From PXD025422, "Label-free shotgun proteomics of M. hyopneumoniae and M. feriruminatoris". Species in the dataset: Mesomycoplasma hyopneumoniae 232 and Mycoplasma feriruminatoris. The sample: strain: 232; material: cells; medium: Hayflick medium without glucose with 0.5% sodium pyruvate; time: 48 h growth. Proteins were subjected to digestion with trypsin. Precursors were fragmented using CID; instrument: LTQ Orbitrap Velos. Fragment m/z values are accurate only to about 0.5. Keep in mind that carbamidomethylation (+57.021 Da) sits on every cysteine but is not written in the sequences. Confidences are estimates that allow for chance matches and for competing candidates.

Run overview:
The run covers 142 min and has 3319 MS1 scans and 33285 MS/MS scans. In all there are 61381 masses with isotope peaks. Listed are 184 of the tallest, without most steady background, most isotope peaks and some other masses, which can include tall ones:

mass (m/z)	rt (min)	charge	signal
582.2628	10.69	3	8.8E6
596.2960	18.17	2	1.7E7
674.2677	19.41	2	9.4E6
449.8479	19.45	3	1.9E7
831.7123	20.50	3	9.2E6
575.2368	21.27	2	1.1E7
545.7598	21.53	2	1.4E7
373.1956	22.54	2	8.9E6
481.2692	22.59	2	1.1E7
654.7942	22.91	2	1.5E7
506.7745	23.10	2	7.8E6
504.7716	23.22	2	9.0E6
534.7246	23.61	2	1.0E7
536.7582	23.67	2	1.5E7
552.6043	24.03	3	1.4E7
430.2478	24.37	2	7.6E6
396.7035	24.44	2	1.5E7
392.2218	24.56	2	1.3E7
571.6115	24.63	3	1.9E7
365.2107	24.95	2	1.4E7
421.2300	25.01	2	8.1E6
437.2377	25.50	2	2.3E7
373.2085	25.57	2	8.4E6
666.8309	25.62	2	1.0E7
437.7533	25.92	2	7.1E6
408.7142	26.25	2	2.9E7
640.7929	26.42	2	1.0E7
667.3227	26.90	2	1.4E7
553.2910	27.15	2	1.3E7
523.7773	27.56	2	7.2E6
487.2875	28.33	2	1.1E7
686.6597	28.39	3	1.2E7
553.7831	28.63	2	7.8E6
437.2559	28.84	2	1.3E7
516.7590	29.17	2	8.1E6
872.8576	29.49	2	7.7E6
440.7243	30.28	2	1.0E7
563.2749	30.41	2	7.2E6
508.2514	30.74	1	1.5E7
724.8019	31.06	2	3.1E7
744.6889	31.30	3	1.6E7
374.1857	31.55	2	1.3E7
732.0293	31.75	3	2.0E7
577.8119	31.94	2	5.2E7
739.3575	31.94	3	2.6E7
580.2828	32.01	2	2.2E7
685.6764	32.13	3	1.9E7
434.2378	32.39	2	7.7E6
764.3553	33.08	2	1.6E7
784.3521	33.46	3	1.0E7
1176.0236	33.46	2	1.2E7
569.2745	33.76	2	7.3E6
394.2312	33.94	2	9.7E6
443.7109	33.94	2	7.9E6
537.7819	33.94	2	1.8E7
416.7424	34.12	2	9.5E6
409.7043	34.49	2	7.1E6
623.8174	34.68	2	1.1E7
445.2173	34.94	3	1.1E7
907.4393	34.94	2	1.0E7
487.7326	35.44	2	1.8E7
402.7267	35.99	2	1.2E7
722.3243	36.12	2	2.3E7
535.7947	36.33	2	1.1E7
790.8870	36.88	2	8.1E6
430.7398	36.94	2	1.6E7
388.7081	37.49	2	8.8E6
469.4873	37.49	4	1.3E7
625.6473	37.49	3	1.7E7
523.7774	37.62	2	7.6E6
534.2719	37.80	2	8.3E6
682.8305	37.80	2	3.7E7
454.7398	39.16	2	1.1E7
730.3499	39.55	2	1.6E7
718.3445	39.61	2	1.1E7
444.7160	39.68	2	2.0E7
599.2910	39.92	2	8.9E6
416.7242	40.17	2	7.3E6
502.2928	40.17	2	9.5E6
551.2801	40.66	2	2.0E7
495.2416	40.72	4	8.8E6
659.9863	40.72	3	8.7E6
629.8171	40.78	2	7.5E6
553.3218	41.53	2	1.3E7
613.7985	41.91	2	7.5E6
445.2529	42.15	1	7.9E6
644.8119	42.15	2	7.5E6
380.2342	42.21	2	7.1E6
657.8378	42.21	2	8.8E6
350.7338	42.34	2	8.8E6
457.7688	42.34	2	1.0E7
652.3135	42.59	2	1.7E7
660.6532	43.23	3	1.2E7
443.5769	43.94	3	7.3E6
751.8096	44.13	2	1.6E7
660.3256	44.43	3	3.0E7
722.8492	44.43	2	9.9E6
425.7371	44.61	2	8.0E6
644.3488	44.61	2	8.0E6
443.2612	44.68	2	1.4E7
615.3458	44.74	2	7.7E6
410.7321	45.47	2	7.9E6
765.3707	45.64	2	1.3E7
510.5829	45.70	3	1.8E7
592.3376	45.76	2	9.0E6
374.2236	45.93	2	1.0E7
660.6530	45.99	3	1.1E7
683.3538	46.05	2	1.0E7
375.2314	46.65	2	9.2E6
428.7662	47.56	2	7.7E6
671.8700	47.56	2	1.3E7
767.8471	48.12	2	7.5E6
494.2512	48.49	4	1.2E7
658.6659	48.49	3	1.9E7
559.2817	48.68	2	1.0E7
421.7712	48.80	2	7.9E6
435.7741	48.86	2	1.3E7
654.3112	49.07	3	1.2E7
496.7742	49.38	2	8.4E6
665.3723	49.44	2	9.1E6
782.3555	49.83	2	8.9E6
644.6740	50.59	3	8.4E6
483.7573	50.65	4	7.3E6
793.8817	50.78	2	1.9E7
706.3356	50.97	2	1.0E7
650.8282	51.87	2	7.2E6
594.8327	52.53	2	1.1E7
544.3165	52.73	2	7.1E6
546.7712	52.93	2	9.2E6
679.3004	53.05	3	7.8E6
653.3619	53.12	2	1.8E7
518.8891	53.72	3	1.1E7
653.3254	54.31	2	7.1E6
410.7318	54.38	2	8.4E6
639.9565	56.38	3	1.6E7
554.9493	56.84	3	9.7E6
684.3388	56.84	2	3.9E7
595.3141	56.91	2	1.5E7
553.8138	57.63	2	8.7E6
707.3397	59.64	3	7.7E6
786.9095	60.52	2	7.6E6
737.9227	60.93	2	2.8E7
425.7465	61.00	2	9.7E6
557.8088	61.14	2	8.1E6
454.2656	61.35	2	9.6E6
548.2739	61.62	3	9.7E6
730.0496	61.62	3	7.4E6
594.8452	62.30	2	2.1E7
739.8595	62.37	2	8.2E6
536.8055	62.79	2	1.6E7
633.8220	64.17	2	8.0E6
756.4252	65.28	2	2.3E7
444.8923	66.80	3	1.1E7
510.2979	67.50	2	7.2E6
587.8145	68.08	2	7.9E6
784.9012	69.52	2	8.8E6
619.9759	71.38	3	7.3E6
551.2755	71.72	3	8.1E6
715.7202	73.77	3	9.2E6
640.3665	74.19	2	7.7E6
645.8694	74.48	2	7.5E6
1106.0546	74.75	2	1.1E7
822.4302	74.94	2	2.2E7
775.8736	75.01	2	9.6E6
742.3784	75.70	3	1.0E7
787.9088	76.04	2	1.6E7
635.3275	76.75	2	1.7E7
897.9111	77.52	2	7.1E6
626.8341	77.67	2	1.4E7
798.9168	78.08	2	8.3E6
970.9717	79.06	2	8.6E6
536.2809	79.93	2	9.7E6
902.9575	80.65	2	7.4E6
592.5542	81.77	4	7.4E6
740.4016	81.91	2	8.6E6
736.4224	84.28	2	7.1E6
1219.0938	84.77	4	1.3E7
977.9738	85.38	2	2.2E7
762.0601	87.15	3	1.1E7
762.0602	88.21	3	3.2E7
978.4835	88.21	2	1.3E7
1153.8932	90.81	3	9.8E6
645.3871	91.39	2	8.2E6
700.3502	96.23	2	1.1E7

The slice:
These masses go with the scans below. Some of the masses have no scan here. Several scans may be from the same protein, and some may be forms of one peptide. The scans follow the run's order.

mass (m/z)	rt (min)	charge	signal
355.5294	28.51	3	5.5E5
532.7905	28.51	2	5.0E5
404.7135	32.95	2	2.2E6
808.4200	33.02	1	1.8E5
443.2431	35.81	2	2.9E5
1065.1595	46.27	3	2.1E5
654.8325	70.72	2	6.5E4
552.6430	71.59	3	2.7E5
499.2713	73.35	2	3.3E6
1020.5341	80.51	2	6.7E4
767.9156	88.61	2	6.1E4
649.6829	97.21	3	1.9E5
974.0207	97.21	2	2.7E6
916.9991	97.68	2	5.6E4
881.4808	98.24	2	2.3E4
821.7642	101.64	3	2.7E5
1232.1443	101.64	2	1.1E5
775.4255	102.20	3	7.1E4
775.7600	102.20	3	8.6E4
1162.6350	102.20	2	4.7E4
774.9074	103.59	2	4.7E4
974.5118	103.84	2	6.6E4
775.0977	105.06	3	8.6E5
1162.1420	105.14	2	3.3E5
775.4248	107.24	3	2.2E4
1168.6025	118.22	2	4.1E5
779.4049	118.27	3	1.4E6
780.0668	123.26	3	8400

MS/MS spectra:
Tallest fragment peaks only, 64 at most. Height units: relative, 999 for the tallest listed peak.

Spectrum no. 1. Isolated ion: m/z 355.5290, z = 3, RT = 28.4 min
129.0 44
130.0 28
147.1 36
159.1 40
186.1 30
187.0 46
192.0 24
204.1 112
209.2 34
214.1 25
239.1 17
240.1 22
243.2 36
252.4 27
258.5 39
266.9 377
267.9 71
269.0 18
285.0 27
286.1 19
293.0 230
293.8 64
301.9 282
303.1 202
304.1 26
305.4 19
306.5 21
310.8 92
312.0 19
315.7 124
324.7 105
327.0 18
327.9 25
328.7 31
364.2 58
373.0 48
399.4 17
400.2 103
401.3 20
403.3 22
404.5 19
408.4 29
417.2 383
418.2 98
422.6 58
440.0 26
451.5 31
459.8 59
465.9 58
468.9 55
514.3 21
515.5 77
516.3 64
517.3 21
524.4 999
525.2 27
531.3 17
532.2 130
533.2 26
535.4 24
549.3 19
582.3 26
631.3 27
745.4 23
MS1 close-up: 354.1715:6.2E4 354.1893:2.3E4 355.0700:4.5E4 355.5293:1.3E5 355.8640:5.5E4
Marked peaks: 147.1 y1 +K; 204.1 y2 +G; 417.2 y4 +NV; 209.2 y4^2; 468.9 y8^2; 324.7 b5^2; 400.2 y4-17; 240.1 b2-17; 532.2 b4-17; 315.7 b5-18^2; 401.3 y4-17 13C; 418.2 y4 13C; 533.2 b4-17 13C
Possible sequences: {"QKYEVNVGK": 0.99}
Protein: Phosphate acetyltransferase (pta, Q600E9, Mesomycoplasma hyopneumoniae)

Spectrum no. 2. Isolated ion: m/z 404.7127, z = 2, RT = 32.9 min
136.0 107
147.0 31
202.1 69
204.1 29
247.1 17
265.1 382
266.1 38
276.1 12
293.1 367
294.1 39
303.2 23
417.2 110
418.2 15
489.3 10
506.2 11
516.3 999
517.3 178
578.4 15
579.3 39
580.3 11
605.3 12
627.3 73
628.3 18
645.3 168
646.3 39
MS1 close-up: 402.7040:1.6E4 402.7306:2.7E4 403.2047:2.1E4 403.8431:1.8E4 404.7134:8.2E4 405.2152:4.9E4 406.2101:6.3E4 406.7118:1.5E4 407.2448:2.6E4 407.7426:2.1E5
Against scan 1, the neutral mass is about 256.15 Da lighter. Recurring here: that scan's y1, y2 and y4.
Marked peaks: 147.0 y1 +K; 204.1 y2 +G; 303.2 y3 +V; 417.2 y4 +N; 516.3 y5 +V; 645.3 y6 +E; 293.1 b2 +YE; 506.2 b4 +VN; 605.3 b5 +V; 627.3 y6-18; 265.1 a2; 418.2 y4 13C; 517.3 y5 13C; 646.3 y6 13C
Possible sequences: {"YEVNVGK": 0.99}
Protein: Phosphate acetyltransferase (pta, Q600E9, Mesomycoplasma hyopneumoniae)

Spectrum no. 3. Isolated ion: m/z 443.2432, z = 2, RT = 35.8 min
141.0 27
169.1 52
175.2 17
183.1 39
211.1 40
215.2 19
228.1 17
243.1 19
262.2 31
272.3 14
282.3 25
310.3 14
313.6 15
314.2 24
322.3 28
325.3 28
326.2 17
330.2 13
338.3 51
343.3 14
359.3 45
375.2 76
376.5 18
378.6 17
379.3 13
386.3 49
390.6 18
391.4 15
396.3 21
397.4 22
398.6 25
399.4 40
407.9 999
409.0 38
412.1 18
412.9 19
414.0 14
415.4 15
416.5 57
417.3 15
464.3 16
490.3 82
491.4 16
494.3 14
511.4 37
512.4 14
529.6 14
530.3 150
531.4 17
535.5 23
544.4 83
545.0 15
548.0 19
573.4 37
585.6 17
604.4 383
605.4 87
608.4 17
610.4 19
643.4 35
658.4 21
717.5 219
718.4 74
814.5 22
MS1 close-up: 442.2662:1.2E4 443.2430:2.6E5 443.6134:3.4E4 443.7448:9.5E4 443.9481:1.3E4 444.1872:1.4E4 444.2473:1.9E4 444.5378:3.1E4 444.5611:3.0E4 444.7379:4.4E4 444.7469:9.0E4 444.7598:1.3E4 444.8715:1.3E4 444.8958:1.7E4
Marked peaks: 262.2 y2 +SR; 375.2 y3 +L; 490.3 y4 +D; 604.4 y5 +N; 717.5 y6 +I; 359.3 y6^2; 814.5 y7 +P; 407.9 y7^2; 169.1 b2 +AP; 282.3 b3 +I; 396.3 b4 +N; 511.4 b5 +D; 491.4 y4 13C; 512.4 b5 13C; 605.4 y5 13C; 718.4 y6 13C
Possible sequences: {"APINDLSR": 0.99}
Protein: Phosphate acetyltransferase (pta, Q600E9, Mesomycoplasma hyopneumoniae)

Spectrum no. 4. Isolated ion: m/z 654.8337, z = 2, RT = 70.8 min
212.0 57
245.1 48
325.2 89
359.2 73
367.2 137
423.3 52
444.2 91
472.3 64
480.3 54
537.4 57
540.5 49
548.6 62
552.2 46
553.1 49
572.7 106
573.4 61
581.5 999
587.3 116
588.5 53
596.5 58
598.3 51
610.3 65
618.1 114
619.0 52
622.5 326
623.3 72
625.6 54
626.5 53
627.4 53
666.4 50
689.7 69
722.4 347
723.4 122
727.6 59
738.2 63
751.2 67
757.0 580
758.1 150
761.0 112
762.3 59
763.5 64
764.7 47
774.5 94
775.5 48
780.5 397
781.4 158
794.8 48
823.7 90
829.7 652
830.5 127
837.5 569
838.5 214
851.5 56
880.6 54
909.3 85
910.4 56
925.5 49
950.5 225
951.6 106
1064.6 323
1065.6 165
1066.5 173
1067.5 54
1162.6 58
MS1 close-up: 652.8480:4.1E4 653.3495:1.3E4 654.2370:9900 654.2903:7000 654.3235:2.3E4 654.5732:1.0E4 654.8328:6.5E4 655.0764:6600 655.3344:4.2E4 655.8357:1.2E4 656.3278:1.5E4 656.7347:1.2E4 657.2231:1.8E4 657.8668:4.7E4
Marked peaks: 367.2 y3 +GYK; 480.3 y4 +I; 722.4 y7 +AGN; 837.5 y8 +D; 950.5 y9 +L; 1064.6 y10 +N; 581.5 y11^2 +P; 245.1 b2 +FP; 359.2 b3 +N; 472.3 b4 +L; 587.3 b5 +D; 1162.6 b11; 925.5 b9-17; 588.5 b5 13C; 723.4 y7 13C; 838.5 y8 13C; 951.6 y9 13C; 1065.6 y10 13C
Possible sequences: {"FPNLDAGNIGYK": 0.99}
Protein: Phosphate acetyltransferase (pta, Q600E9, Mesomycoplasma hyopneumoniae)

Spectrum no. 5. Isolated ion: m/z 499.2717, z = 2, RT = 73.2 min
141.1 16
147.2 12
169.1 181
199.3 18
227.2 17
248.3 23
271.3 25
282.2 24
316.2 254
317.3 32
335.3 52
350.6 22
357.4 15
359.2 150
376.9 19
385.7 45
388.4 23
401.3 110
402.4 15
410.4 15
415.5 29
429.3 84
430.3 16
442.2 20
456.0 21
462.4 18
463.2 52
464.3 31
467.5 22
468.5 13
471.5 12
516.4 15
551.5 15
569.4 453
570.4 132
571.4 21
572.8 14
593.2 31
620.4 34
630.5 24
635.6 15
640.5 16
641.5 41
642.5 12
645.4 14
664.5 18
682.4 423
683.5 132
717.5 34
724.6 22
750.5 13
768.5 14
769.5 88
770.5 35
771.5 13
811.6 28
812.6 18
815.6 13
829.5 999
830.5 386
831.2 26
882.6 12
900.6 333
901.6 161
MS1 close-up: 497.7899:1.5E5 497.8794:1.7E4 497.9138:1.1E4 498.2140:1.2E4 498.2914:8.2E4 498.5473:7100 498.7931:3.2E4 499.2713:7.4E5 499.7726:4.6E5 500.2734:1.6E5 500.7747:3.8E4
Marked peaks: 248.3 y2 +TK; 335.3 y3 +S; 569.4 y5 +SF; 682.4 y6 +L; 829.5 y7 +F; 900.6 y8 +A; 169.1 b2 +PA; 316.2 b3 +F; 429.3 b4 +L; 811.6 y7-18; 401.3 a4; 430.3 b4 13C; 570.4 y5 13C; 683.5 y6 13C; 830.5 y7 13C; 901.6 y8 13C
Possible sequences: {"PAFLSFSTK": 0.99}
Protein: Phosphate acetyltransferase (pta, Q600E9, Mesomycoplasma hyopneumoniae)

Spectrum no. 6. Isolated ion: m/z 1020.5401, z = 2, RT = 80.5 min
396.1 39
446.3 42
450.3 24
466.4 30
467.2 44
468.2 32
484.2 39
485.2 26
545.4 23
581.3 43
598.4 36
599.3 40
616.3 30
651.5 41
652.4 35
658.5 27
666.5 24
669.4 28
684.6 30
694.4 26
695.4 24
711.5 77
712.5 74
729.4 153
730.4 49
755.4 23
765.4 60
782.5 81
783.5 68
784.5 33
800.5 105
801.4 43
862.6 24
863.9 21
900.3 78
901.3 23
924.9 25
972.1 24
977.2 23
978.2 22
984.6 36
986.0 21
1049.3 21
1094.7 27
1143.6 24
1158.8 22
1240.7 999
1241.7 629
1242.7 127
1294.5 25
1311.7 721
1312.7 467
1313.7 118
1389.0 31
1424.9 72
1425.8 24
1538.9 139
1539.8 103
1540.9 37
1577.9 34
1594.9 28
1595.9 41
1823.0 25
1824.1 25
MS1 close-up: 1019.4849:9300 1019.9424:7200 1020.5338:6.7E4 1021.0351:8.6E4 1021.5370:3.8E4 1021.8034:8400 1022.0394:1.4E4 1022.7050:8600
Marked peaks: 446.3 y4; 545.4 y5 +V; 658.5 y6 +L; 1143.6 y10; 1240.7 y11 +P; 1311.7 y12 +A; 1424.9 y13 +I; 1538.9 y14 +N; 616.3 b6; 729.4 b7 +I; 800.5 b8 +A; 1594.9 b15; 1823.0 b17 +DI; 484.2 b5-18; 598.4 b6-18; 599.3 b6-17; 711.5 b7-18; 782.5 b8-18; 1577.9 b15-17; 730.4 b7 13C; 801.4 b8 13C; 1241.7 y11 13C; 1312.7 y12 13C; 1425.8 y13 13C; 1539.8 y14 13C; 1824.1 b17 13C
Possible sequences: {"SDISVNIAPNENQLVDIAK": 0.99}
Protein: Phosphate acetyltransferase (pta, Q600E9, Mesomycoplasma hyopneumoniae)

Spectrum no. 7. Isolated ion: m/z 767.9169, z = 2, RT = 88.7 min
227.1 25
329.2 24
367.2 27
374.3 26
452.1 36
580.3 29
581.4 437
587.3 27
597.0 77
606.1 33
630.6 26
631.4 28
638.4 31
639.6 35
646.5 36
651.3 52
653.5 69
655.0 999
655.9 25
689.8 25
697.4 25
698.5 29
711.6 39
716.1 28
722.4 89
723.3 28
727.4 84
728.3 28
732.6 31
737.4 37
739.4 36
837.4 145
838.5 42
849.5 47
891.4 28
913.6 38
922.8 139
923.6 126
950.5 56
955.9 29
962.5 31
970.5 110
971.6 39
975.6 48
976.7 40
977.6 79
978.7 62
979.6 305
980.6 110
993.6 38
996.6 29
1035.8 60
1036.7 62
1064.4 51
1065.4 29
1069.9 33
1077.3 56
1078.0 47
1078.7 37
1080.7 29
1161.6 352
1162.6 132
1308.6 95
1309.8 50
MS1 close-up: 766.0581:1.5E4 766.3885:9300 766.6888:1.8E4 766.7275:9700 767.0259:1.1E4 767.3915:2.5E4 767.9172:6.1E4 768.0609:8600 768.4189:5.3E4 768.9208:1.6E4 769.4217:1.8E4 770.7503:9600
Against scan 4, the neutral mass is about 226.17 Da heavier. Recurring here: scan 4's y3, y7, y8, y9 and y11^2. Moved by the same mass: that scan's b4 to 698.5 (b6 here).
Marked peaks: 367.2 y3 +GYK; 651.3 y6 +GNI; 722.4 y7 +A; 837.4 y8 +D; 950.5 y9 +L; 1161.6 y11 +PN; 581.4 y11^2; 1308.6 y12 +F; 655.0 y12^2; 227.1 b2 +LI; 374.3 b3 +F; 698.5 b6 +PNL; 723.3 y7 13C; 838.5 y8 13C; 1162.6 y11 13C; 1309.8 y12 13C
Possible sequences: {"LIFPNLDAGNIGYK": 0.99}
Protein: Phosphate acetyltransferase (pta, Q600E9, Mesomycoplasma hyopneumoniae)

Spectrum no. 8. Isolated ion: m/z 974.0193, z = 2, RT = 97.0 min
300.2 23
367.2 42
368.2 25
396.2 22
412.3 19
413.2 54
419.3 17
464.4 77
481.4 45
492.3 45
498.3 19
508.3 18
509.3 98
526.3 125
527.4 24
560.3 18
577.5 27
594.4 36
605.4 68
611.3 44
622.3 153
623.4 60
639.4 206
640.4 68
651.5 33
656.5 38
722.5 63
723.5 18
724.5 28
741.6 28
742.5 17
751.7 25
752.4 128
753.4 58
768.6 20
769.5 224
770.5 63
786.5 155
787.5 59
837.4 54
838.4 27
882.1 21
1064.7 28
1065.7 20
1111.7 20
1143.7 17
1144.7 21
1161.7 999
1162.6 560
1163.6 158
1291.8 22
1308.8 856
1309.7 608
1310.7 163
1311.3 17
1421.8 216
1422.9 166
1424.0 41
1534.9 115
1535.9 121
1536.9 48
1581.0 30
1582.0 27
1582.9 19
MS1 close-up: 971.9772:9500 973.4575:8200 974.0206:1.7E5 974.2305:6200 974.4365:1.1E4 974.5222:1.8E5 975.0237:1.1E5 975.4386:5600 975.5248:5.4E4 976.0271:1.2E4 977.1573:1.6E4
Compared with scan 7, this peptide measures about 412.20 Da heavier. Recurring here: that scan's y3, y6, y7, y8, y11 and y12. Moved by the same mass: scan 7's b2 to 639.4 (b6 here), b3 to 786.5 (b7 here).
Marked peaks: 367.2 y3 +GYK; 594.4 y5 +NI; 651.5 y6 +G; 722.5 y7 +A; 837.4 y8 +D; 1064.7 y10 +NL; 1161.7 y11 +P; 1308.8 y12 +F; 1421.8 y13 +I; 1534.9 y14 +L; 300.2 b3 +NAN; 413.2 b4 +I; 526.3 b5 +L; 639.4 b6 +I; 786.5 b7 +F; 1581.0 b15; 577.5 y5-17; 1143.7 y11-18; 1144.7 y11-17; 1291.8 y12-17; 396.2 b4-17; 508.3 b5-18; 509.3 b5-17; 622.3 b6-17; 768.6 b7-18; 769.5 b7-17; 498.3 a5; 527.4 b5 13C; 623.4 b6-17 13C; 640.4 b6 13C; 723.5 y7 13C; 770.5 b7-17 13C; 787.5 b7 13C; 838.4 y8 13C; 1065.7 y10 13C; 1162.6 y11 13C; 1309.7 y12 13C; 1422.9 y13 13C; 1535.9 y14 13C; 1582.0 b15 13C
Possible sequences: {"NANILIFPNLDAGNIGYK": 0.99}
Protein: Phosphate acetyltransferase (pta, Q600E9, Mesomycoplasma hyopneumoniae)

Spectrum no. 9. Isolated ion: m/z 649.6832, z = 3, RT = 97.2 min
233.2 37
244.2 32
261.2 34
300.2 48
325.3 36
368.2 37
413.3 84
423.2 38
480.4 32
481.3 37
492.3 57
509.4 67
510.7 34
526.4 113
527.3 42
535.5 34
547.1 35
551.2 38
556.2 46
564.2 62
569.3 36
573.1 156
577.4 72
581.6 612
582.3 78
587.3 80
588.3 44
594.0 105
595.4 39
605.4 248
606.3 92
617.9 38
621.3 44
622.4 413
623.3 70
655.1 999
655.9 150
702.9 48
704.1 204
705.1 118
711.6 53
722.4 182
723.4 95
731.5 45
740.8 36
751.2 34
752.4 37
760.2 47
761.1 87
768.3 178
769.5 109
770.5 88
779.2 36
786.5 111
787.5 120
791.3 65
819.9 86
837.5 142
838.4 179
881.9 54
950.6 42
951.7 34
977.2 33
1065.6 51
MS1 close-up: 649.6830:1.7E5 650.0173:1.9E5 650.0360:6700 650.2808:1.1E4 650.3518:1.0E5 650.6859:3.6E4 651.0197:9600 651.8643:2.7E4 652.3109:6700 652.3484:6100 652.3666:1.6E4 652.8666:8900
The same neutral mass as scan 8, in a different charge state and at about the same time. Shared peaks include that scan's b3, b4, b5, b7, y7 and y8.
Marked peaks: 480.4 y4; 722.4 y7 +AGN; 837.5 y8 +D; 950.6 y9 +L; 581.6 y11^2 +PN; 655.1 y12^2 +F; 711.6 y13^2 +I; 768.3 y14^2 +L; 300.2 b3 +NAN; 413.3 b4 +I; 526.4 b5 +L; 786.5 b7 +IF; 819.9 b16^2; 577.4 y5-17; 509.4 b5-17; 622.4 b6-17; 527.3 b5 13C; 623.3 b6-17 13C; 723.4 y7 13C
Possible sequences: {"NANILIFPNLDAGNIGYK": 0.99}
Protein: Phosphate acetyltransferase (pta, Q600E9, Mesomycoplasma hyopneumoniae)

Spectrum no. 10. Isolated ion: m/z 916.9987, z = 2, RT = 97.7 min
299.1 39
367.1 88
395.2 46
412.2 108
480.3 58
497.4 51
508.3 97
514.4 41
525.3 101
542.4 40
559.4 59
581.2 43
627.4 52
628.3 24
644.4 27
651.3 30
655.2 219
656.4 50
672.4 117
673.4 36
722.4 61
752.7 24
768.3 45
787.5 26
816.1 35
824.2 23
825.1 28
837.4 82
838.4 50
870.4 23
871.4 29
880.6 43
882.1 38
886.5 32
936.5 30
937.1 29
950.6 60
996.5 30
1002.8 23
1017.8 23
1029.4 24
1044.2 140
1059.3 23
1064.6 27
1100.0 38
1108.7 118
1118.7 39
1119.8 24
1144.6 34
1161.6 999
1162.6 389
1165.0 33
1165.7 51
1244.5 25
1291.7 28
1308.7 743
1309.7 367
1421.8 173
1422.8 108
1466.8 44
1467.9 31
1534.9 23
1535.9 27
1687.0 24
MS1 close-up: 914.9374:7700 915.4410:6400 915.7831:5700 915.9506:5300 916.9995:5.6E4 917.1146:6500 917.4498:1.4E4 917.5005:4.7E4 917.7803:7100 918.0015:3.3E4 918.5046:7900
Compared with scan 8, the neutral mass is about 114.04 Da lighter. The peaks in common include scan 8's y6, y7, y8, y10, y11, y12, y13 and y14. Moved by the same mass: that scan's b4 to 299.1 (b3 here), b5 to 412.2 (b4 here), b6 to 525.3 (b5 here), b7 to 672.4 (b6 here), b15 to 1466.8 (b14 here).
Marked peaks: 367.1 y3 +GYK; 480.3 y4 +I; 651.3 y6 +GN; 722.4 y7 +A; 837.4 y8 +D; 950.6 y9 +L; 1064.6 y10 +N; 1161.6 y11 +P; 1308.7 y12 +F; 1421.8 y13 +I; 1534.9 y14 +L; 299.1 b3 +ANI; 412.2 b4 +L; 525.3 b5 +I; 672.4 b6 +F; 996.5 b9 +PNL; 1466.8 b14; 1687.0 b16 +GY; 1144.6 y11-17; 1291.7 y12-17; 395.2 b4-17; 508.3 b5-17; 1165.7 b11-17; 497.4 a5; 644.4 a6; 655.2 y12^2 or b6-17; 673.4 b6 13C; 838.4 y8 13C; 1162.6 y11 13C; 1309.7 y12 13C; 1422.8 y13 13C; 1467.9 b14 13C; 1535.9 y14 13C
Possible sequences: {"ANILIFPNLDAGNIGYK": 0.99}
Protein: Phosphate acetyltransferase (pta, Q600E9, Mesomycoplasma hyopneumoniae)

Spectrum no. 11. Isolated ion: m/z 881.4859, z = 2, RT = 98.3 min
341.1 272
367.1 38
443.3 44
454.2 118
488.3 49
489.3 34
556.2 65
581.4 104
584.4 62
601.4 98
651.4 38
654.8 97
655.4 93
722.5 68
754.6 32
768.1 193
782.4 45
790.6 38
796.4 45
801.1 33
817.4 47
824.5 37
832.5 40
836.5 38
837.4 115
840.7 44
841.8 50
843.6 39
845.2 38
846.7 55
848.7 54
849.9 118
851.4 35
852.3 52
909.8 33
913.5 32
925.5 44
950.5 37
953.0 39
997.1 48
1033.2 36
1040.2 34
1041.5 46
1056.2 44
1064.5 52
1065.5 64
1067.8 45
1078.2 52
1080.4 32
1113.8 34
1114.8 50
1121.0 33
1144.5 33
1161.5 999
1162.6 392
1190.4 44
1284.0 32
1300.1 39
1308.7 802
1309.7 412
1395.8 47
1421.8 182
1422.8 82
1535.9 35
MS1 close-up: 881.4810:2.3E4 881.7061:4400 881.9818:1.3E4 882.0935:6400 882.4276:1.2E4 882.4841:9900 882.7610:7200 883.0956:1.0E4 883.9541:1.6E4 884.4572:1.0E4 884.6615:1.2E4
Compared with scan 10, the neutral mass is about 71.03 Da lighter. Recurring here: scan 10's y6, y7, y8, y9, y10, y11, y12 and y13. Shifted by that mass: that scan's b4 to 341.1 (b3 here), b5 to 454.2 (b4 here), b6 to 601.4 (b5 here), b9 to 925.5 (b8 here), b14 to 1395.8 (b13 here).
Marked peaks: 367.1 y3 +GYK; 651.4 y6 +GNI; 722.5 y7 +A; 837.4 y8 +D; 950.5 y9 +L; 1064.5 y10 +N; 1161.5 y11 +P; 581.4 y11^2; 1308.7 y12 +F; 654.8 y12^2; 1421.8 y13 +I; 768.1 y14^2 +L; 824.5 y15^2 +I; 341.1 b3 +NIL; 454.2 b4 +I; 601.4 b5 +F; 925.5 b8 +PNL; 1395.8 b13; 1144.5 y11-17; 584.4 b5-17; 1162.6 y11 13C; 1309.7 y12 13C; 1422.8 y13 13C
Possible sequences: {"NILIFPNLDAGNIGYK": 0.99}
Protein: Phosphate acetyltransferase (pta, Q600E9, Mesomycoplasma hyopneumoniae)

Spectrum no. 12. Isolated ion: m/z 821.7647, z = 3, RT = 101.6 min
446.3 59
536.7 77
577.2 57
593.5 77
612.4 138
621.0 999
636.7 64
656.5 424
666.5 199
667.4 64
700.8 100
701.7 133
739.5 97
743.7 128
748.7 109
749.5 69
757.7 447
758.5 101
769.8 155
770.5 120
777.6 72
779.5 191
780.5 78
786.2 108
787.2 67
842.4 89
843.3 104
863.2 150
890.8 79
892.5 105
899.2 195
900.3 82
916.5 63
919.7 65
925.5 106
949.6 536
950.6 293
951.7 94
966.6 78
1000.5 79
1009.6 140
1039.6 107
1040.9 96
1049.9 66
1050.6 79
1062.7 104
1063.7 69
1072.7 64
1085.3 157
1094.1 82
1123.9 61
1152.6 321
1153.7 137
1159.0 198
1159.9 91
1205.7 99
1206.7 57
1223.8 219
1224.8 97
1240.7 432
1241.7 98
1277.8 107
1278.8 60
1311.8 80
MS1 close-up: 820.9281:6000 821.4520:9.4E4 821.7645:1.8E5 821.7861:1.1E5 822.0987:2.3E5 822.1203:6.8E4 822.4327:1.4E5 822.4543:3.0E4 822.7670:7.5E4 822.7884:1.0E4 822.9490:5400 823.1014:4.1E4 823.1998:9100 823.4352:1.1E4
Relative to scan 6, this peptide measures about 423.21 Da heavier. Recurring here: scan 6's y4, y11 and y12. Shifted by that mass: that scan's b6 to 1039.6 (b9 here), b7 to 1152.6 (b10 here), b8 to 1223.8 (b11 here).
Marked peaks: 446.3 y4; 1240.7 y11; 621.0 y11^2; 1311.8 y12 +A; 656.5 y12^2; 769.8 y14^2 +NI; 863.2 y16^2 +SV; 919.7 y17^2 +I; 1094.1 y20^2 +FSD; 739.5 b6; 925.5 b8 +SV; 1039.6 b9 +N; 1152.6 b10 +I; 1223.8 b11 +A; 1009.6 b18^2; 1123.9 b20^2 +DI; 1085.3 y20-18^2; 1205.7 b11-18; 1153.7 b10 13C; 1224.8 b11 13C; 1241.7 y11 13C
Possible sequences: {"YLFSDISVNIAPNENQLVDIAK": 0.90}
Protein: Phosphate acetyltransferase (pta, Q600E9, Mesomycoplasma hyopneumoniae)

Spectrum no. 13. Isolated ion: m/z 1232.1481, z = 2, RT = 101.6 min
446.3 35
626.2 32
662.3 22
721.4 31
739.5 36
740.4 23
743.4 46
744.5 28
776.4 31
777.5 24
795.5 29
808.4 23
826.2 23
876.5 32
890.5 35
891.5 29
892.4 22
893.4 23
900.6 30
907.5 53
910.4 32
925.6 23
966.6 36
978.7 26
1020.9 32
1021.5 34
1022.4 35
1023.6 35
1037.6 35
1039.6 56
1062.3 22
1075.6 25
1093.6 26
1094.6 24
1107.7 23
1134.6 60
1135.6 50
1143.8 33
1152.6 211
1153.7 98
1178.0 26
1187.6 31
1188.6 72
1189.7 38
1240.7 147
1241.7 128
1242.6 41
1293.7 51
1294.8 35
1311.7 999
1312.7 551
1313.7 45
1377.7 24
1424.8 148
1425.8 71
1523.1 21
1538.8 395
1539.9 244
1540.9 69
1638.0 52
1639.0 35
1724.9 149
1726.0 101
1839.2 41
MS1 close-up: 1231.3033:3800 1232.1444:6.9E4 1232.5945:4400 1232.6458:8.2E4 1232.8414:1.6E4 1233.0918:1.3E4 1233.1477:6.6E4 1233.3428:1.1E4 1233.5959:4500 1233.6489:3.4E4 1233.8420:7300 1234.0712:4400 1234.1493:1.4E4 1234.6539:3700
The same neutral mass as scan 12, at another charge and at about the same time. Shared peaks include scan 12's b6, b8, b9, b10, y4, y11 and y12.
Marked peaks: 446.3 y4; 900.6 y8; 1240.7 y11 +PNE; 1311.7 y12 +A; 1424.8 y13 +I; 1538.8 y14 +N; 1638.0 y15 +V; 1724.9 y16 +S; 626.2 b5; 739.5 b6 +I; 925.6 b8 +SV; 1039.6 b9 +N; 1152.6 b10 +I; 1293.7 y12-18; 721.4 b6-18; 808.4 b7-18; 907.5 b8-18; 1021.5 b9-18; 1022.4 b9-17; 1134.6 b10-18; 1153.7 b10 13C; 1241.7 y11 13C; 1312.7 y12 13C; 1425.8 y13 13C; 1539.9 y14 13C; 1639.0 y15 13C; 1726.0 y16 13C
Possible sequences: {"YLFSDISVNIAPNENQLVDIAK": 0.99}
Protein: Phosphate acetyltransferase (pta, Q600E9, Mesomycoplasma hyopneumoniae)

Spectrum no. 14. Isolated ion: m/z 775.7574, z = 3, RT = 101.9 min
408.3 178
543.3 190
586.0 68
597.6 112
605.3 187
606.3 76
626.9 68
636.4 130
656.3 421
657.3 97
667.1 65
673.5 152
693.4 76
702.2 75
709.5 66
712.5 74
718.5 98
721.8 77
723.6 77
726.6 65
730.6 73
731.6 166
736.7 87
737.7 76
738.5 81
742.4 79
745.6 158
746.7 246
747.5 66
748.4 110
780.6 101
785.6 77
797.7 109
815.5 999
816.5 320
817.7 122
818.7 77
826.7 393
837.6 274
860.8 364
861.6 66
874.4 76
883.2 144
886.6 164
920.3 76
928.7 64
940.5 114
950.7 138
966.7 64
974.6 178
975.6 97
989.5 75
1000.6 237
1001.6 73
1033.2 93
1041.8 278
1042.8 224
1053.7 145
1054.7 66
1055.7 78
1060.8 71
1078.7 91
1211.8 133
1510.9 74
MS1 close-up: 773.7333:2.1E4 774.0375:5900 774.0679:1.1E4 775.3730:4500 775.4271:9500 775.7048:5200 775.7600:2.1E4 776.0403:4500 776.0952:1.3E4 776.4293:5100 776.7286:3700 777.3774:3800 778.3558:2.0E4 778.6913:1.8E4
Marked peaks: 605.3 y5; 718.5 y6 +I; 815.5 y7 +P; 408.3 y7^2; 886.6 y8 +A; 1000.6 y9 +N; 586.0 y11^2 +GI; 636.4 y12^2 +T; 826.7 y16^2; 883.2 y17^2 +I; 673.5 b7; 730.6 b8 +G; 940.5 b10 +PI; 1053.7 b11 +I; 1211.8 b13 +TG; 860.8 b18^2; 543.3 b6-17; 712.5 b8-18; 597.6 b13-18^2; 746.7 b16-18^2; 966.7 b20-18^2; 606.3 y5 13C; 816.5 y7 13C; 1001.6 y9 13C; 1054.7 b11 13C
Possible sequences: {"LGNFGAIGPIITGINAPIN[Deamidated]DLSR isolated at M+1": 0.85}
Protein: Phosphate acetyltransferase (pta, Q600E9, Mesomycoplasma hyopneumoniae)

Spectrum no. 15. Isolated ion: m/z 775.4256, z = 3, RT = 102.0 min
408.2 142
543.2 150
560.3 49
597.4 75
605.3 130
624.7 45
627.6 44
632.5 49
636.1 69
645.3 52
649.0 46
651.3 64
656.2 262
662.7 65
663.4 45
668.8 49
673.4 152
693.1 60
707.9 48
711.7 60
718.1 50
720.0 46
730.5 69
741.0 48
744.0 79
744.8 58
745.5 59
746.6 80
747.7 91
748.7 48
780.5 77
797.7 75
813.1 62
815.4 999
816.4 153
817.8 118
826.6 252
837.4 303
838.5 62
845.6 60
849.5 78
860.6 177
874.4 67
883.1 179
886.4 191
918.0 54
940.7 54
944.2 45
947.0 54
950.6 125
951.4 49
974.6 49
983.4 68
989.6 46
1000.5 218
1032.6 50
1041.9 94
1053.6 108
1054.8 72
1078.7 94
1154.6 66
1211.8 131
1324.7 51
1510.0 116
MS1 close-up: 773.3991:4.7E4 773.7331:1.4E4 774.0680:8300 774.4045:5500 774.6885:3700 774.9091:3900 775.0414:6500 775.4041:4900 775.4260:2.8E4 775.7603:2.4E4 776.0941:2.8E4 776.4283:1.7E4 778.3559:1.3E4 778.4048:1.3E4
Marked peaks: 605.3 y5; 815.4 y7 +PI; 408.2 y7^2; 886.4 y8 +A; 1000.5 y9 +N; 693.1 y13^2; 826.6 y16^2 +GPI; 883.1 y17^2 +I; 947.0 y19^2 +GA; 560.3 b6; 673.4 b7 +I; 730.5 b8 +G; 940.7 b10 +PI; 1053.6 b11 +I; 1154.6 b12 +T; 1211.8 b13 +G; 1324.7 b14 +I; 720.0 b15^2 +N; 1510.0 b16 +A; 860.6 b18^2 +PI; 543.2 b6-17; 597.4 b13-18^2; 746.6 b16-18^2; 816.4 y7 13C; 1054.8 b11 13C
Possible sequences: {"LGNFGAIGPIITGINAPIN[Deamidated]DLSR": 0.95}
Protein: Phosphate acetyltransferase (pta, Q600E9, Mesomycoplasma hyopneumoniae)

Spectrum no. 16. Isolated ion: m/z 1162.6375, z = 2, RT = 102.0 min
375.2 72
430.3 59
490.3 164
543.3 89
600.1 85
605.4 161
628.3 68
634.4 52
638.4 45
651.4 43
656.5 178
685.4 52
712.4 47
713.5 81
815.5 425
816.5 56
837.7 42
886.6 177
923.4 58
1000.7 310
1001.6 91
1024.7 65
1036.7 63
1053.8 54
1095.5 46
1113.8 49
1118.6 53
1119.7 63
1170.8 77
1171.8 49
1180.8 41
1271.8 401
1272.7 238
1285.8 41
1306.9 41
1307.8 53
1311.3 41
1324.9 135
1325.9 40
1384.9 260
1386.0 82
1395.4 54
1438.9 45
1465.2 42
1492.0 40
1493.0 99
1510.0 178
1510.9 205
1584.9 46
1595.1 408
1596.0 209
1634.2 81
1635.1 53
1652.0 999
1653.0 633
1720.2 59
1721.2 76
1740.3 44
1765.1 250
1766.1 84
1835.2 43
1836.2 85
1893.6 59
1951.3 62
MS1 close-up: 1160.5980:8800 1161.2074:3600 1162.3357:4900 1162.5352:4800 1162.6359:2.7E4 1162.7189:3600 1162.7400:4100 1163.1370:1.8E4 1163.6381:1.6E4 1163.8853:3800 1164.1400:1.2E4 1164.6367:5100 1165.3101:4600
The same neutral mass as scan 15, in a different charge state and at about the same time. The peaks in common include that scan's b11, b14, b16, y5, y7, y8 and y9.
Marked peaks: 375.2 y3 +LSR; 490.3 y4 +D; 605.4 y5 +N[Deamidated]; 815.5 y7 +PI; 886.6 y8 +A; 1000.7 y9 +N; 1113.8 y10 +I; 1170.8 y11 +G; 1271.8 y12 +T; 1384.9 y13 +I; 1595.1 y15 +PI; 1652.0 y16 +G; 1765.1 y17 +I; 1836.2 y18 +A; 1053.8 b11; 1324.9 b14 +TGI; 1438.9 b15 +N; 1510.0 b16 +A; 1720.2 b18 +PI; 1835.2 b19 +N[Deamidated]; 543.3 b6-17; 656.5 b7-17; 712.4 b8-18; 713.5 b8-17; 1036.7 b11-17; 1306.9 b14-18; 1307.8 b14-17; 1492.0 b16-18; 1493.0 b16-17; 816.5 y7 13C; 1001.6 y9 13C; 1171.8 y11 13C; 1272.7 y12 13C; 1325.9 b14 13C; 1386.0 y13 13C; 1510.9 b16 13C; 1596.0 y15 13C; 1653.0 y16 13C; 1721.2 b18 13C; 1766.1 y17 13C
Possible sequences: {"LGNFGAIGPIITGINAPIN[Deamidated]DLSR": 0.98}
Protein: Phosphate acetyltransferase (pta, Q600E9, Mesomycoplasma hyopneumoniae)

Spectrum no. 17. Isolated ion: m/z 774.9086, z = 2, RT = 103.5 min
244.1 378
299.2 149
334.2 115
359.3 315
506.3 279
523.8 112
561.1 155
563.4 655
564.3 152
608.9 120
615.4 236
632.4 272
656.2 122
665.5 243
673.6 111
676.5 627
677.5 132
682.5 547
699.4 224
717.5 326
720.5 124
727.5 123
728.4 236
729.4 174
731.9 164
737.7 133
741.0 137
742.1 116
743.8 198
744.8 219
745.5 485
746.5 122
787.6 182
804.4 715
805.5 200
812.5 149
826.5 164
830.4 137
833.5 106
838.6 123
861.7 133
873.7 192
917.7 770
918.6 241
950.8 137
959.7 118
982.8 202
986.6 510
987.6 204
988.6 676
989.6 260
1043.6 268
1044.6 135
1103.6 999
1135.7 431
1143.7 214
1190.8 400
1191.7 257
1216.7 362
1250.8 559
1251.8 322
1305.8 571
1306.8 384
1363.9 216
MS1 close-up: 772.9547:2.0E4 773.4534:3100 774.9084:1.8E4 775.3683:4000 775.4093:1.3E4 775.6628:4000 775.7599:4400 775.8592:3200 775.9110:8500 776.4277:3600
Marked peaks: 244.1 y2 +PK; 359.3 y3 +D; 506.3 y4 +F; 563.4 y5 +G; 676.5 y6 +L; 804.4 y7 +Q; 917.7 y8 +I; 988.6 y9 +A; 1135.7 y10 +F; 1250.8 y11 +D; 1363.9 y12 +L; 682.5 y12^2; 299.2 b3 +NAL; 632.4 b6 +DFA; 745.5 b7 +I; 873.7 b8 +Q; 986.6 b9 +L; 1043.6 b10 +G; 1190.8 b11 +F; 1305.8 b12 +D; 615.4 b6-17; 727.5 b7-18; 728.4 b7-17; 564.3 y5 13C; 677.5 y6 13C; 746.5 b7 13C; 805.5 y7 13C; 918.6 y8 13C; 987.6 b9 13C; 989.6 y9 13C; 1044.6 b10 13C; 1191.7 b11 13C; 1251.8 y11 13C; 1306.8 b12 13C
Possible sequences: {"NALDFAIQLGFDPK": 0.99}
Protein: Phosphate acetyltransferase (pta, Q600E9, Mesomycoplasma hyopneumoniae)

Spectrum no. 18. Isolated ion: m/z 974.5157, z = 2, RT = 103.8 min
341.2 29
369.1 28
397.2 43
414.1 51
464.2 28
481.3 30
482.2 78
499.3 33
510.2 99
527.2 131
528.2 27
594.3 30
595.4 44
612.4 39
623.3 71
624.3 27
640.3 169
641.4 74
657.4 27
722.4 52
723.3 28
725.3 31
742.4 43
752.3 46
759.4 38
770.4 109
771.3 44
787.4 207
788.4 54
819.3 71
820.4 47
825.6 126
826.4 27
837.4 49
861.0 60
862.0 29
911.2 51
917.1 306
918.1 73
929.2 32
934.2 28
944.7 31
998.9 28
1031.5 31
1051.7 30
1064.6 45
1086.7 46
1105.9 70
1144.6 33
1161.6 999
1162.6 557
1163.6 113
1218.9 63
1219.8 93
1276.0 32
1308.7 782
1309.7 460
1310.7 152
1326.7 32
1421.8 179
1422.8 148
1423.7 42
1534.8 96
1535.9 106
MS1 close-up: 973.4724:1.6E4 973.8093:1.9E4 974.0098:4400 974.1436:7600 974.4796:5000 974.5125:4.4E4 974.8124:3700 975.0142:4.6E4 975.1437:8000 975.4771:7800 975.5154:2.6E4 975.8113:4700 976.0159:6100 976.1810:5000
Against scan 8, the neutral mass is about 0.99 Da heavier. The peaks in common include that scan's y5, y7, y8, y10, y11, y12, y13 and y14.
Marked peaks: 594.3 y5; 722.4 y7 +AG; 837.4 y8 +D; 1064.6 y10 +NL; 1161.6 y11 +P; 1308.7 y12 +F; 1421.8 y13 +I; 1534.8 y14 +L; 414.1 b4; 527.2 b5 +L; 640.3 b6 +I; 787.4 b7 +F; 1144.6 y11-17; 397.2 b4-17; 510.2 b5-17; 623.3 b6-17; 770.4 b7-17; 499.3 a5; 612.4 a6; 759.4 a7; 1326.7 a13; 528.2 b5 13C; 624.3 b6-17 13C; 641.4 b6 13C; 723.3 y7 13C; 771.3 b7-17 13C; 788.4 b7 13C; 1162.6 y11 13C; 1309.7 y12 13C; 1422.8 y13 13C; 1535.9 y14 13C
Possible sequences: {"NAN[Deamidated]ILIFPNLDAGNIGYK": 0.65, "N[Deamidated]ANILIFPNLDAGNIGYK": 0.30}
Protein: Phosphate acetyltransferase (pta, Q600E9, Mesomycoplasma hyopneumoniae)

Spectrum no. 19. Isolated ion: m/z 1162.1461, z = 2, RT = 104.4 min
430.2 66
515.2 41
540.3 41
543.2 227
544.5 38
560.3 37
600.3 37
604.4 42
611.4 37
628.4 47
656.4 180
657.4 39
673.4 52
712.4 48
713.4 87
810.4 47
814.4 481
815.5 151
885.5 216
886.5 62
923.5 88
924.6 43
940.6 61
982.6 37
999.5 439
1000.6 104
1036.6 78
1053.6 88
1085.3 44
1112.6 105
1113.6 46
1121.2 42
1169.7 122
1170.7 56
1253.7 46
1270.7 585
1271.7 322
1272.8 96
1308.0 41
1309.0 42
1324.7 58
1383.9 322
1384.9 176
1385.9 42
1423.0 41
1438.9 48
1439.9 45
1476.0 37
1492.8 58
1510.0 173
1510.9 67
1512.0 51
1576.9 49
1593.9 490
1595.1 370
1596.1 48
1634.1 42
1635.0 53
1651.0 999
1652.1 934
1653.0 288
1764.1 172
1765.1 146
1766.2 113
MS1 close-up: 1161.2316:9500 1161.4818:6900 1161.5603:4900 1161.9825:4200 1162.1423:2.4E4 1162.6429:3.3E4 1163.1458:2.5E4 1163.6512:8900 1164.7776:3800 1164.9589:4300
Compared with scan 15, the neutral mass is about 0.98 Da lighter. The peaks in common include that scan's b6, b7, b10, b11, b14 and b16.
Marked peaks: 604.4 y5; 814.4 y7 +PI; 885.5 y8 +A; 999.5 y9 +N; 1112.6 y10 +I; 1169.7 y11 +G; 1270.7 y12 +T; 1383.9 y13 +I; 1593.9 y15 +PI; 1651.0 y16 +G; 1764.1 y17 +I; 560.3 b6; 673.4 b7 +I; 940.6 b10 +GPI; 1053.6 b11 +I; 1324.7 b14 +TGI; 1438.9 b15 +N; 1510.0 b16 +A; 982.6 y9-17; 1253.7 y12-17; 1576.9 y15-17; 543.2 b6-17; 656.4 b7-17; 712.4 b8-18; 713.4 b8-17; 810.4 b9-17; 923.5 b10-17; 1036.6 b11-17; 1492.8 b16-17; 657.4 b7-17 13C; 815.5 y7 13C; 886.5 y8 13C; 924.6 b10-17 13C; 1000.6 y9 13C; 1113.6 y10 13C; 1170.7 y11 13C; 1271.7 y12 13C; 1384.9 y13 13C; 1439.9 b15 13C; 1510.9 b16 13C; 1595.1 y15 13C; 1652.1 y16 13C; 1765.1 y17 13C
Possible sequences: {"LGNFGAIGPIITGINAPINDLSR": 0.99}
Protein: Phosphate acetyltransferase (pta, Q600E9, Mesomycoplasma hyopneumoniae)

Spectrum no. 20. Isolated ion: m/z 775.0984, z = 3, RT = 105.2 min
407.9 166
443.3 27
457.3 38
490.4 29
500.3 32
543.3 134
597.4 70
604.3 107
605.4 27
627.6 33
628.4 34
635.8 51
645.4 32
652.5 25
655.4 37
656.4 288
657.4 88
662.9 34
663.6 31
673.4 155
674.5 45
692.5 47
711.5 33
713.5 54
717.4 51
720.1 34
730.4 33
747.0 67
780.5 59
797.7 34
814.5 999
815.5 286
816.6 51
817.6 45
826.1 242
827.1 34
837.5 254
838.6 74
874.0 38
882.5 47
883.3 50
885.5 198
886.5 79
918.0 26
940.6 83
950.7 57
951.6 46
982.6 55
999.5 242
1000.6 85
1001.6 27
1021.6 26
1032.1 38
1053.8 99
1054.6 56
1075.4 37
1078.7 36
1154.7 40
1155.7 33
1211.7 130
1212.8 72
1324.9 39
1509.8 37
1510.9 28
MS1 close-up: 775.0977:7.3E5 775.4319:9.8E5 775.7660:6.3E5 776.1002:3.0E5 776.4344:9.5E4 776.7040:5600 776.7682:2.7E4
The same neutral mass as scan 19, at another charge. Shared peaks include that scan's b10, b11, b14, b16, y5, y7, y8 and y9.
Marked peaks: 490.4 y4; 604.3 y5 +N; 717.4 y6 +I; 814.5 y7 +P; 407.9 y7^2; 885.5 y8 +A; 443.3 y8^2; 999.5 y9 +N; 500.3 y9^2; 635.8 y12^2 +TGI; 692.5 y13^2 +I; 797.7 y15^2 +PI; 826.1 y16^2 +G; 882.5 y17^2 +I; 673.4 b7; 730.4 b8 +G; 940.6 b10 +PI; 1053.8 b11 +I; 1154.7 b12 +T; 1211.7 b13 +G; 1324.9 b14 +I; 662.9 b14^2; 720.1 b15^2 +N; 1509.8 b16 +A; 982.6 y9-17; 543.3 b6-17; 655.4 b7-18; 656.4 b7-17; 713.5 b8-17; 645.4 a7; 605.4 y5 13C; 657.4 b7-17 13C; 674.5 b7 13C; 815.5 y7 13C; 886.5 y8 13C; 1000.6 y9 13C; 1054.6 b11 13C; 1155.7 b12 13C; 1212.8 b13 13C; 1510.9 b16 13C
Possible sequences: {"LGNFGAIGPIITGINAPINDLSR": 0.99}
Protein: Phosphate acetyltransferase (pta, Q600E9, Mesomycoplasma hyopneumoniae)

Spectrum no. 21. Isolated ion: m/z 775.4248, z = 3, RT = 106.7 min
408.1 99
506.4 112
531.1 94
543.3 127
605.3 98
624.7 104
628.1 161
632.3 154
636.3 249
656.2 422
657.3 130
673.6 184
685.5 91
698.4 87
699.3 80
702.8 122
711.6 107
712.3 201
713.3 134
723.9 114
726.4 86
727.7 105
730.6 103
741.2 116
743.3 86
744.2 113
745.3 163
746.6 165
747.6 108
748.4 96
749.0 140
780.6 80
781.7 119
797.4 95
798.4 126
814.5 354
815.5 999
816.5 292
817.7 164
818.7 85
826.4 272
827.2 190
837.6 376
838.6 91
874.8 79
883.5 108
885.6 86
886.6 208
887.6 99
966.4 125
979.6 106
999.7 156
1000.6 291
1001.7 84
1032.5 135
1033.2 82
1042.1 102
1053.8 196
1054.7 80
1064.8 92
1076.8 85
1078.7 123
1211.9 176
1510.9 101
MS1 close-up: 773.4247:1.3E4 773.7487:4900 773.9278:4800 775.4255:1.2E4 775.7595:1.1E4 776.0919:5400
Same precursor as scan 15, but 5 min later. Shared peaks include that scan's b7, b8, b11, b13, y5, y7, y8 and y9.
Marked peaks: 605.3 y5; 815.5 y7 +PI; 886.6 y8 +A; 1000.6 y9 +N; 673.6 b7; 730.6 b8 +G; 1053.8 b11 +PII; 1211.9 b13 +TG; 1032.5 b21^2; 543.3 b6-17; 746.6 b16-18^2; 798.4 y15^2 or y7-17; 816.5 y7 13C; 887.6 y8 13C; 1001.7 y9 13C; 1054.7 b11 13C
Possible sequences: {"LGNFGAIGPIITGINAPIN[Deamidated]DLSR": 0.55, "LGNFGAIGPIITGIN[Deamidated]APINDLSR": 0.30}
Protein: Phosphate acetyltransferase (pta, Q600E9, Mesomycoplasma hyopneumoniae)

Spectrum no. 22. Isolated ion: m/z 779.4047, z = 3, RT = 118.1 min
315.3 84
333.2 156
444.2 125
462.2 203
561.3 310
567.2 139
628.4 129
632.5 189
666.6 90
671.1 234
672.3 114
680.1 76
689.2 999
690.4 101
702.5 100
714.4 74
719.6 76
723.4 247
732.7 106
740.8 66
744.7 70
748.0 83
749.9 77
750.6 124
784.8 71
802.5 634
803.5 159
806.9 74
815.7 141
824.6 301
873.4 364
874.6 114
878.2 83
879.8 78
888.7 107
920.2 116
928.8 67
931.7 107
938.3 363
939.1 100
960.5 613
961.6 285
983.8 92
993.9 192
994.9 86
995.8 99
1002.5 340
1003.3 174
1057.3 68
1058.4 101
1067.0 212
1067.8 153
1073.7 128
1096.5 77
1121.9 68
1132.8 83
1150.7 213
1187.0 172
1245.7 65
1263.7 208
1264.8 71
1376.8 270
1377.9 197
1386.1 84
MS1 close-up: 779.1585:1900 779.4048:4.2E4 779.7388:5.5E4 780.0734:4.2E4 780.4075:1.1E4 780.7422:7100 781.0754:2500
Marked peaks: 333.2 y3 +EGK; 462.2 y4 +E; 561.3 y5 +V; 802.5 y7 +LQ; 873.4 y8 +A; 960.5 y9 +S; 1073.7 y10 +I; 931.7 y17^2; 995.8 y18^2 +Q; 1096.5 y20^2 +TT; 1150.7 b11; 1263.7 b12 +L; 632.5 b12^2; 1376.8 b13 +I; 732.7 b14^2 +S; 888.7 b17^2 +ALQ; 938.3 b18^2 +V; 1002.5 b19^2 +E; 1067.0 b20^2 +E; 315.3 y3-18; 444.2 y4-18; 1245.7 b12-18; 680.1 b13-18^2; 723.4 b14-18^2; 879.8 b17-18^2; 815.7 b16-18^2 or y15-18^2; 824.6 y15^2 or b16^2; 803.5 y7 13C; 961.6 y9 13C; 1264.8 b12 13C; 1377.9 b13 13C
Possible sequences: {"GSTTQDVFNTVLISALQVEEGK": 0.99}
Protein: Phosphate acetyltransferase (pta, Q600E9, Mesomycoplasma hyopneumoniae)

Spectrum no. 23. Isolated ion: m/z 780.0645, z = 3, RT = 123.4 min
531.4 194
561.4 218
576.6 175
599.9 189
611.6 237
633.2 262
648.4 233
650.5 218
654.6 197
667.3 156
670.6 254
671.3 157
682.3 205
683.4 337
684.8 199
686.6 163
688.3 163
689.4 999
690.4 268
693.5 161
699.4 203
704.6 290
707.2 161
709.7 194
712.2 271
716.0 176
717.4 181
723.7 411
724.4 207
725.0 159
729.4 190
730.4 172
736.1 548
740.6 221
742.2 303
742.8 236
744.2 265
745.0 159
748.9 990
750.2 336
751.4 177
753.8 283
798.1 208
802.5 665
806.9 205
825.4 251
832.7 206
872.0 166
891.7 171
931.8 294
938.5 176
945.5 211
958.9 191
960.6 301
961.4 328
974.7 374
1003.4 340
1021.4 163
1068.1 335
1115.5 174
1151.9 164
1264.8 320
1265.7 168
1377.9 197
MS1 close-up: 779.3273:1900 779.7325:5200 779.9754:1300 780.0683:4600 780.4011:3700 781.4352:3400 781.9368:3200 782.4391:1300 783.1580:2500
Marked peaks: 561.4 y5; 802.5 y7 +LQ; 960.6 y9 +SA; 751.4 y14^2; 1264.8 b12; 1377.9 b13 +I; 938.5 b18^2; 1003.4 b19^2 +E; 671.3 b7-18 or y6-18; 689.4 y6 or b7; 1265.7 b12 13C
Possible sequences: {"GSTTQDVFN[Deamidated]TVLISALQVEEGK isolated at M+1": 0.35, "GSTTQ[Deamidated]DVFN[Deamidated]TVLISALQVEEGK": 0.20, "GSTTQ[Deamidated]DVFNTVLISALQVEEGK isolated at M+1": 0.15}
Protein: Phosphate acetyltransferase (pta, Q600E9, Mesomycoplasma hyopneumoniae), if the peptide is right

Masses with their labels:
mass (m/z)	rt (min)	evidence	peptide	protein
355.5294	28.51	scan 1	QKYEVNVGK	pta
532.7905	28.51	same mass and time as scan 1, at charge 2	QKYEVNVGK	pta
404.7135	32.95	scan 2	YEVNVGK	pta
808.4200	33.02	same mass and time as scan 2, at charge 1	YEVNVGK	pta
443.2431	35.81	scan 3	APINDLSR	pta
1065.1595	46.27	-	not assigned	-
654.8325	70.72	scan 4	FPNLDAGNIGYK	pta
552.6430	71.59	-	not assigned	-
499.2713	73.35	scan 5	PAFLSFSTK	pta
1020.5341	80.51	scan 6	SDISVNIAPNENQLVDIAK	pta
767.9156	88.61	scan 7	LIFPNLDAGNIGYK	pta
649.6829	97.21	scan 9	NANILIFPNLDAGNIGYK	pta
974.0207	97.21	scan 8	NANILIFPNLDAGNIGYK	pta
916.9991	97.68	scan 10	ANILIFPNLDAGNIGYK	pta
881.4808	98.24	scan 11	NILIFPNLDAGNIGYK	pta
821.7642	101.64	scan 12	YLFSDISVNIAPNENQLVDIAK	pta
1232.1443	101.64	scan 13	YLFSDISVNIAPNENQLVDIAK	pta
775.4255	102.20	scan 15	LGNFGAIGPIITGINAPIN[Deamidated]DLSR	pta
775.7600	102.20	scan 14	LGNFGAIGPIITGINAPIN[Deamidated]DLSR isolated at M+1	pta
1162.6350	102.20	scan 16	LGNFGAIGPIITGINAPIN[Deamidated]DLSR	pta
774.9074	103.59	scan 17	NALDFAIQLGFDPK	pta
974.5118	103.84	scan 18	NAN[Deamidated]ILIFPNLDAGNIGYK (site uncertain)	pta
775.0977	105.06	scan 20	LGNFGAIGPIITGINAPINDLSR	pta
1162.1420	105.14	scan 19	LGNFGAIGPIITGINAPINDLSR	pta
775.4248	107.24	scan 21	LGNFGAIGPIITGINAPIN[Deamidated]DLSR (site uncertain)	pta
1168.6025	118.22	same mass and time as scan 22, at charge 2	GSTTQDVFNTVLISALQVEEGK	pta
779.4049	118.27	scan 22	GSTTQDVFNTVLISALQVEEGK	pta
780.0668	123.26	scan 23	GSTTQDVFN[Deamidated]TVLISALQVEEGK isolated at M+1 (only a guess)	pta, if the peptide is right

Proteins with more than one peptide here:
- Scans 1, 2, 3, 4, 5, 6, 7, 8, 9, 10, 11, 12, 13, 14, 15, 16, 17, 18, 19, 20, 21 and 22: 14 peptides of Phosphate acetyltransferase (pta, Q600E9, Mesomycoplasma hyopneumoniae). These scans cover residues 155-199, 242-268 and 273-317 of its 317 residues. Scan 23 may belong here too.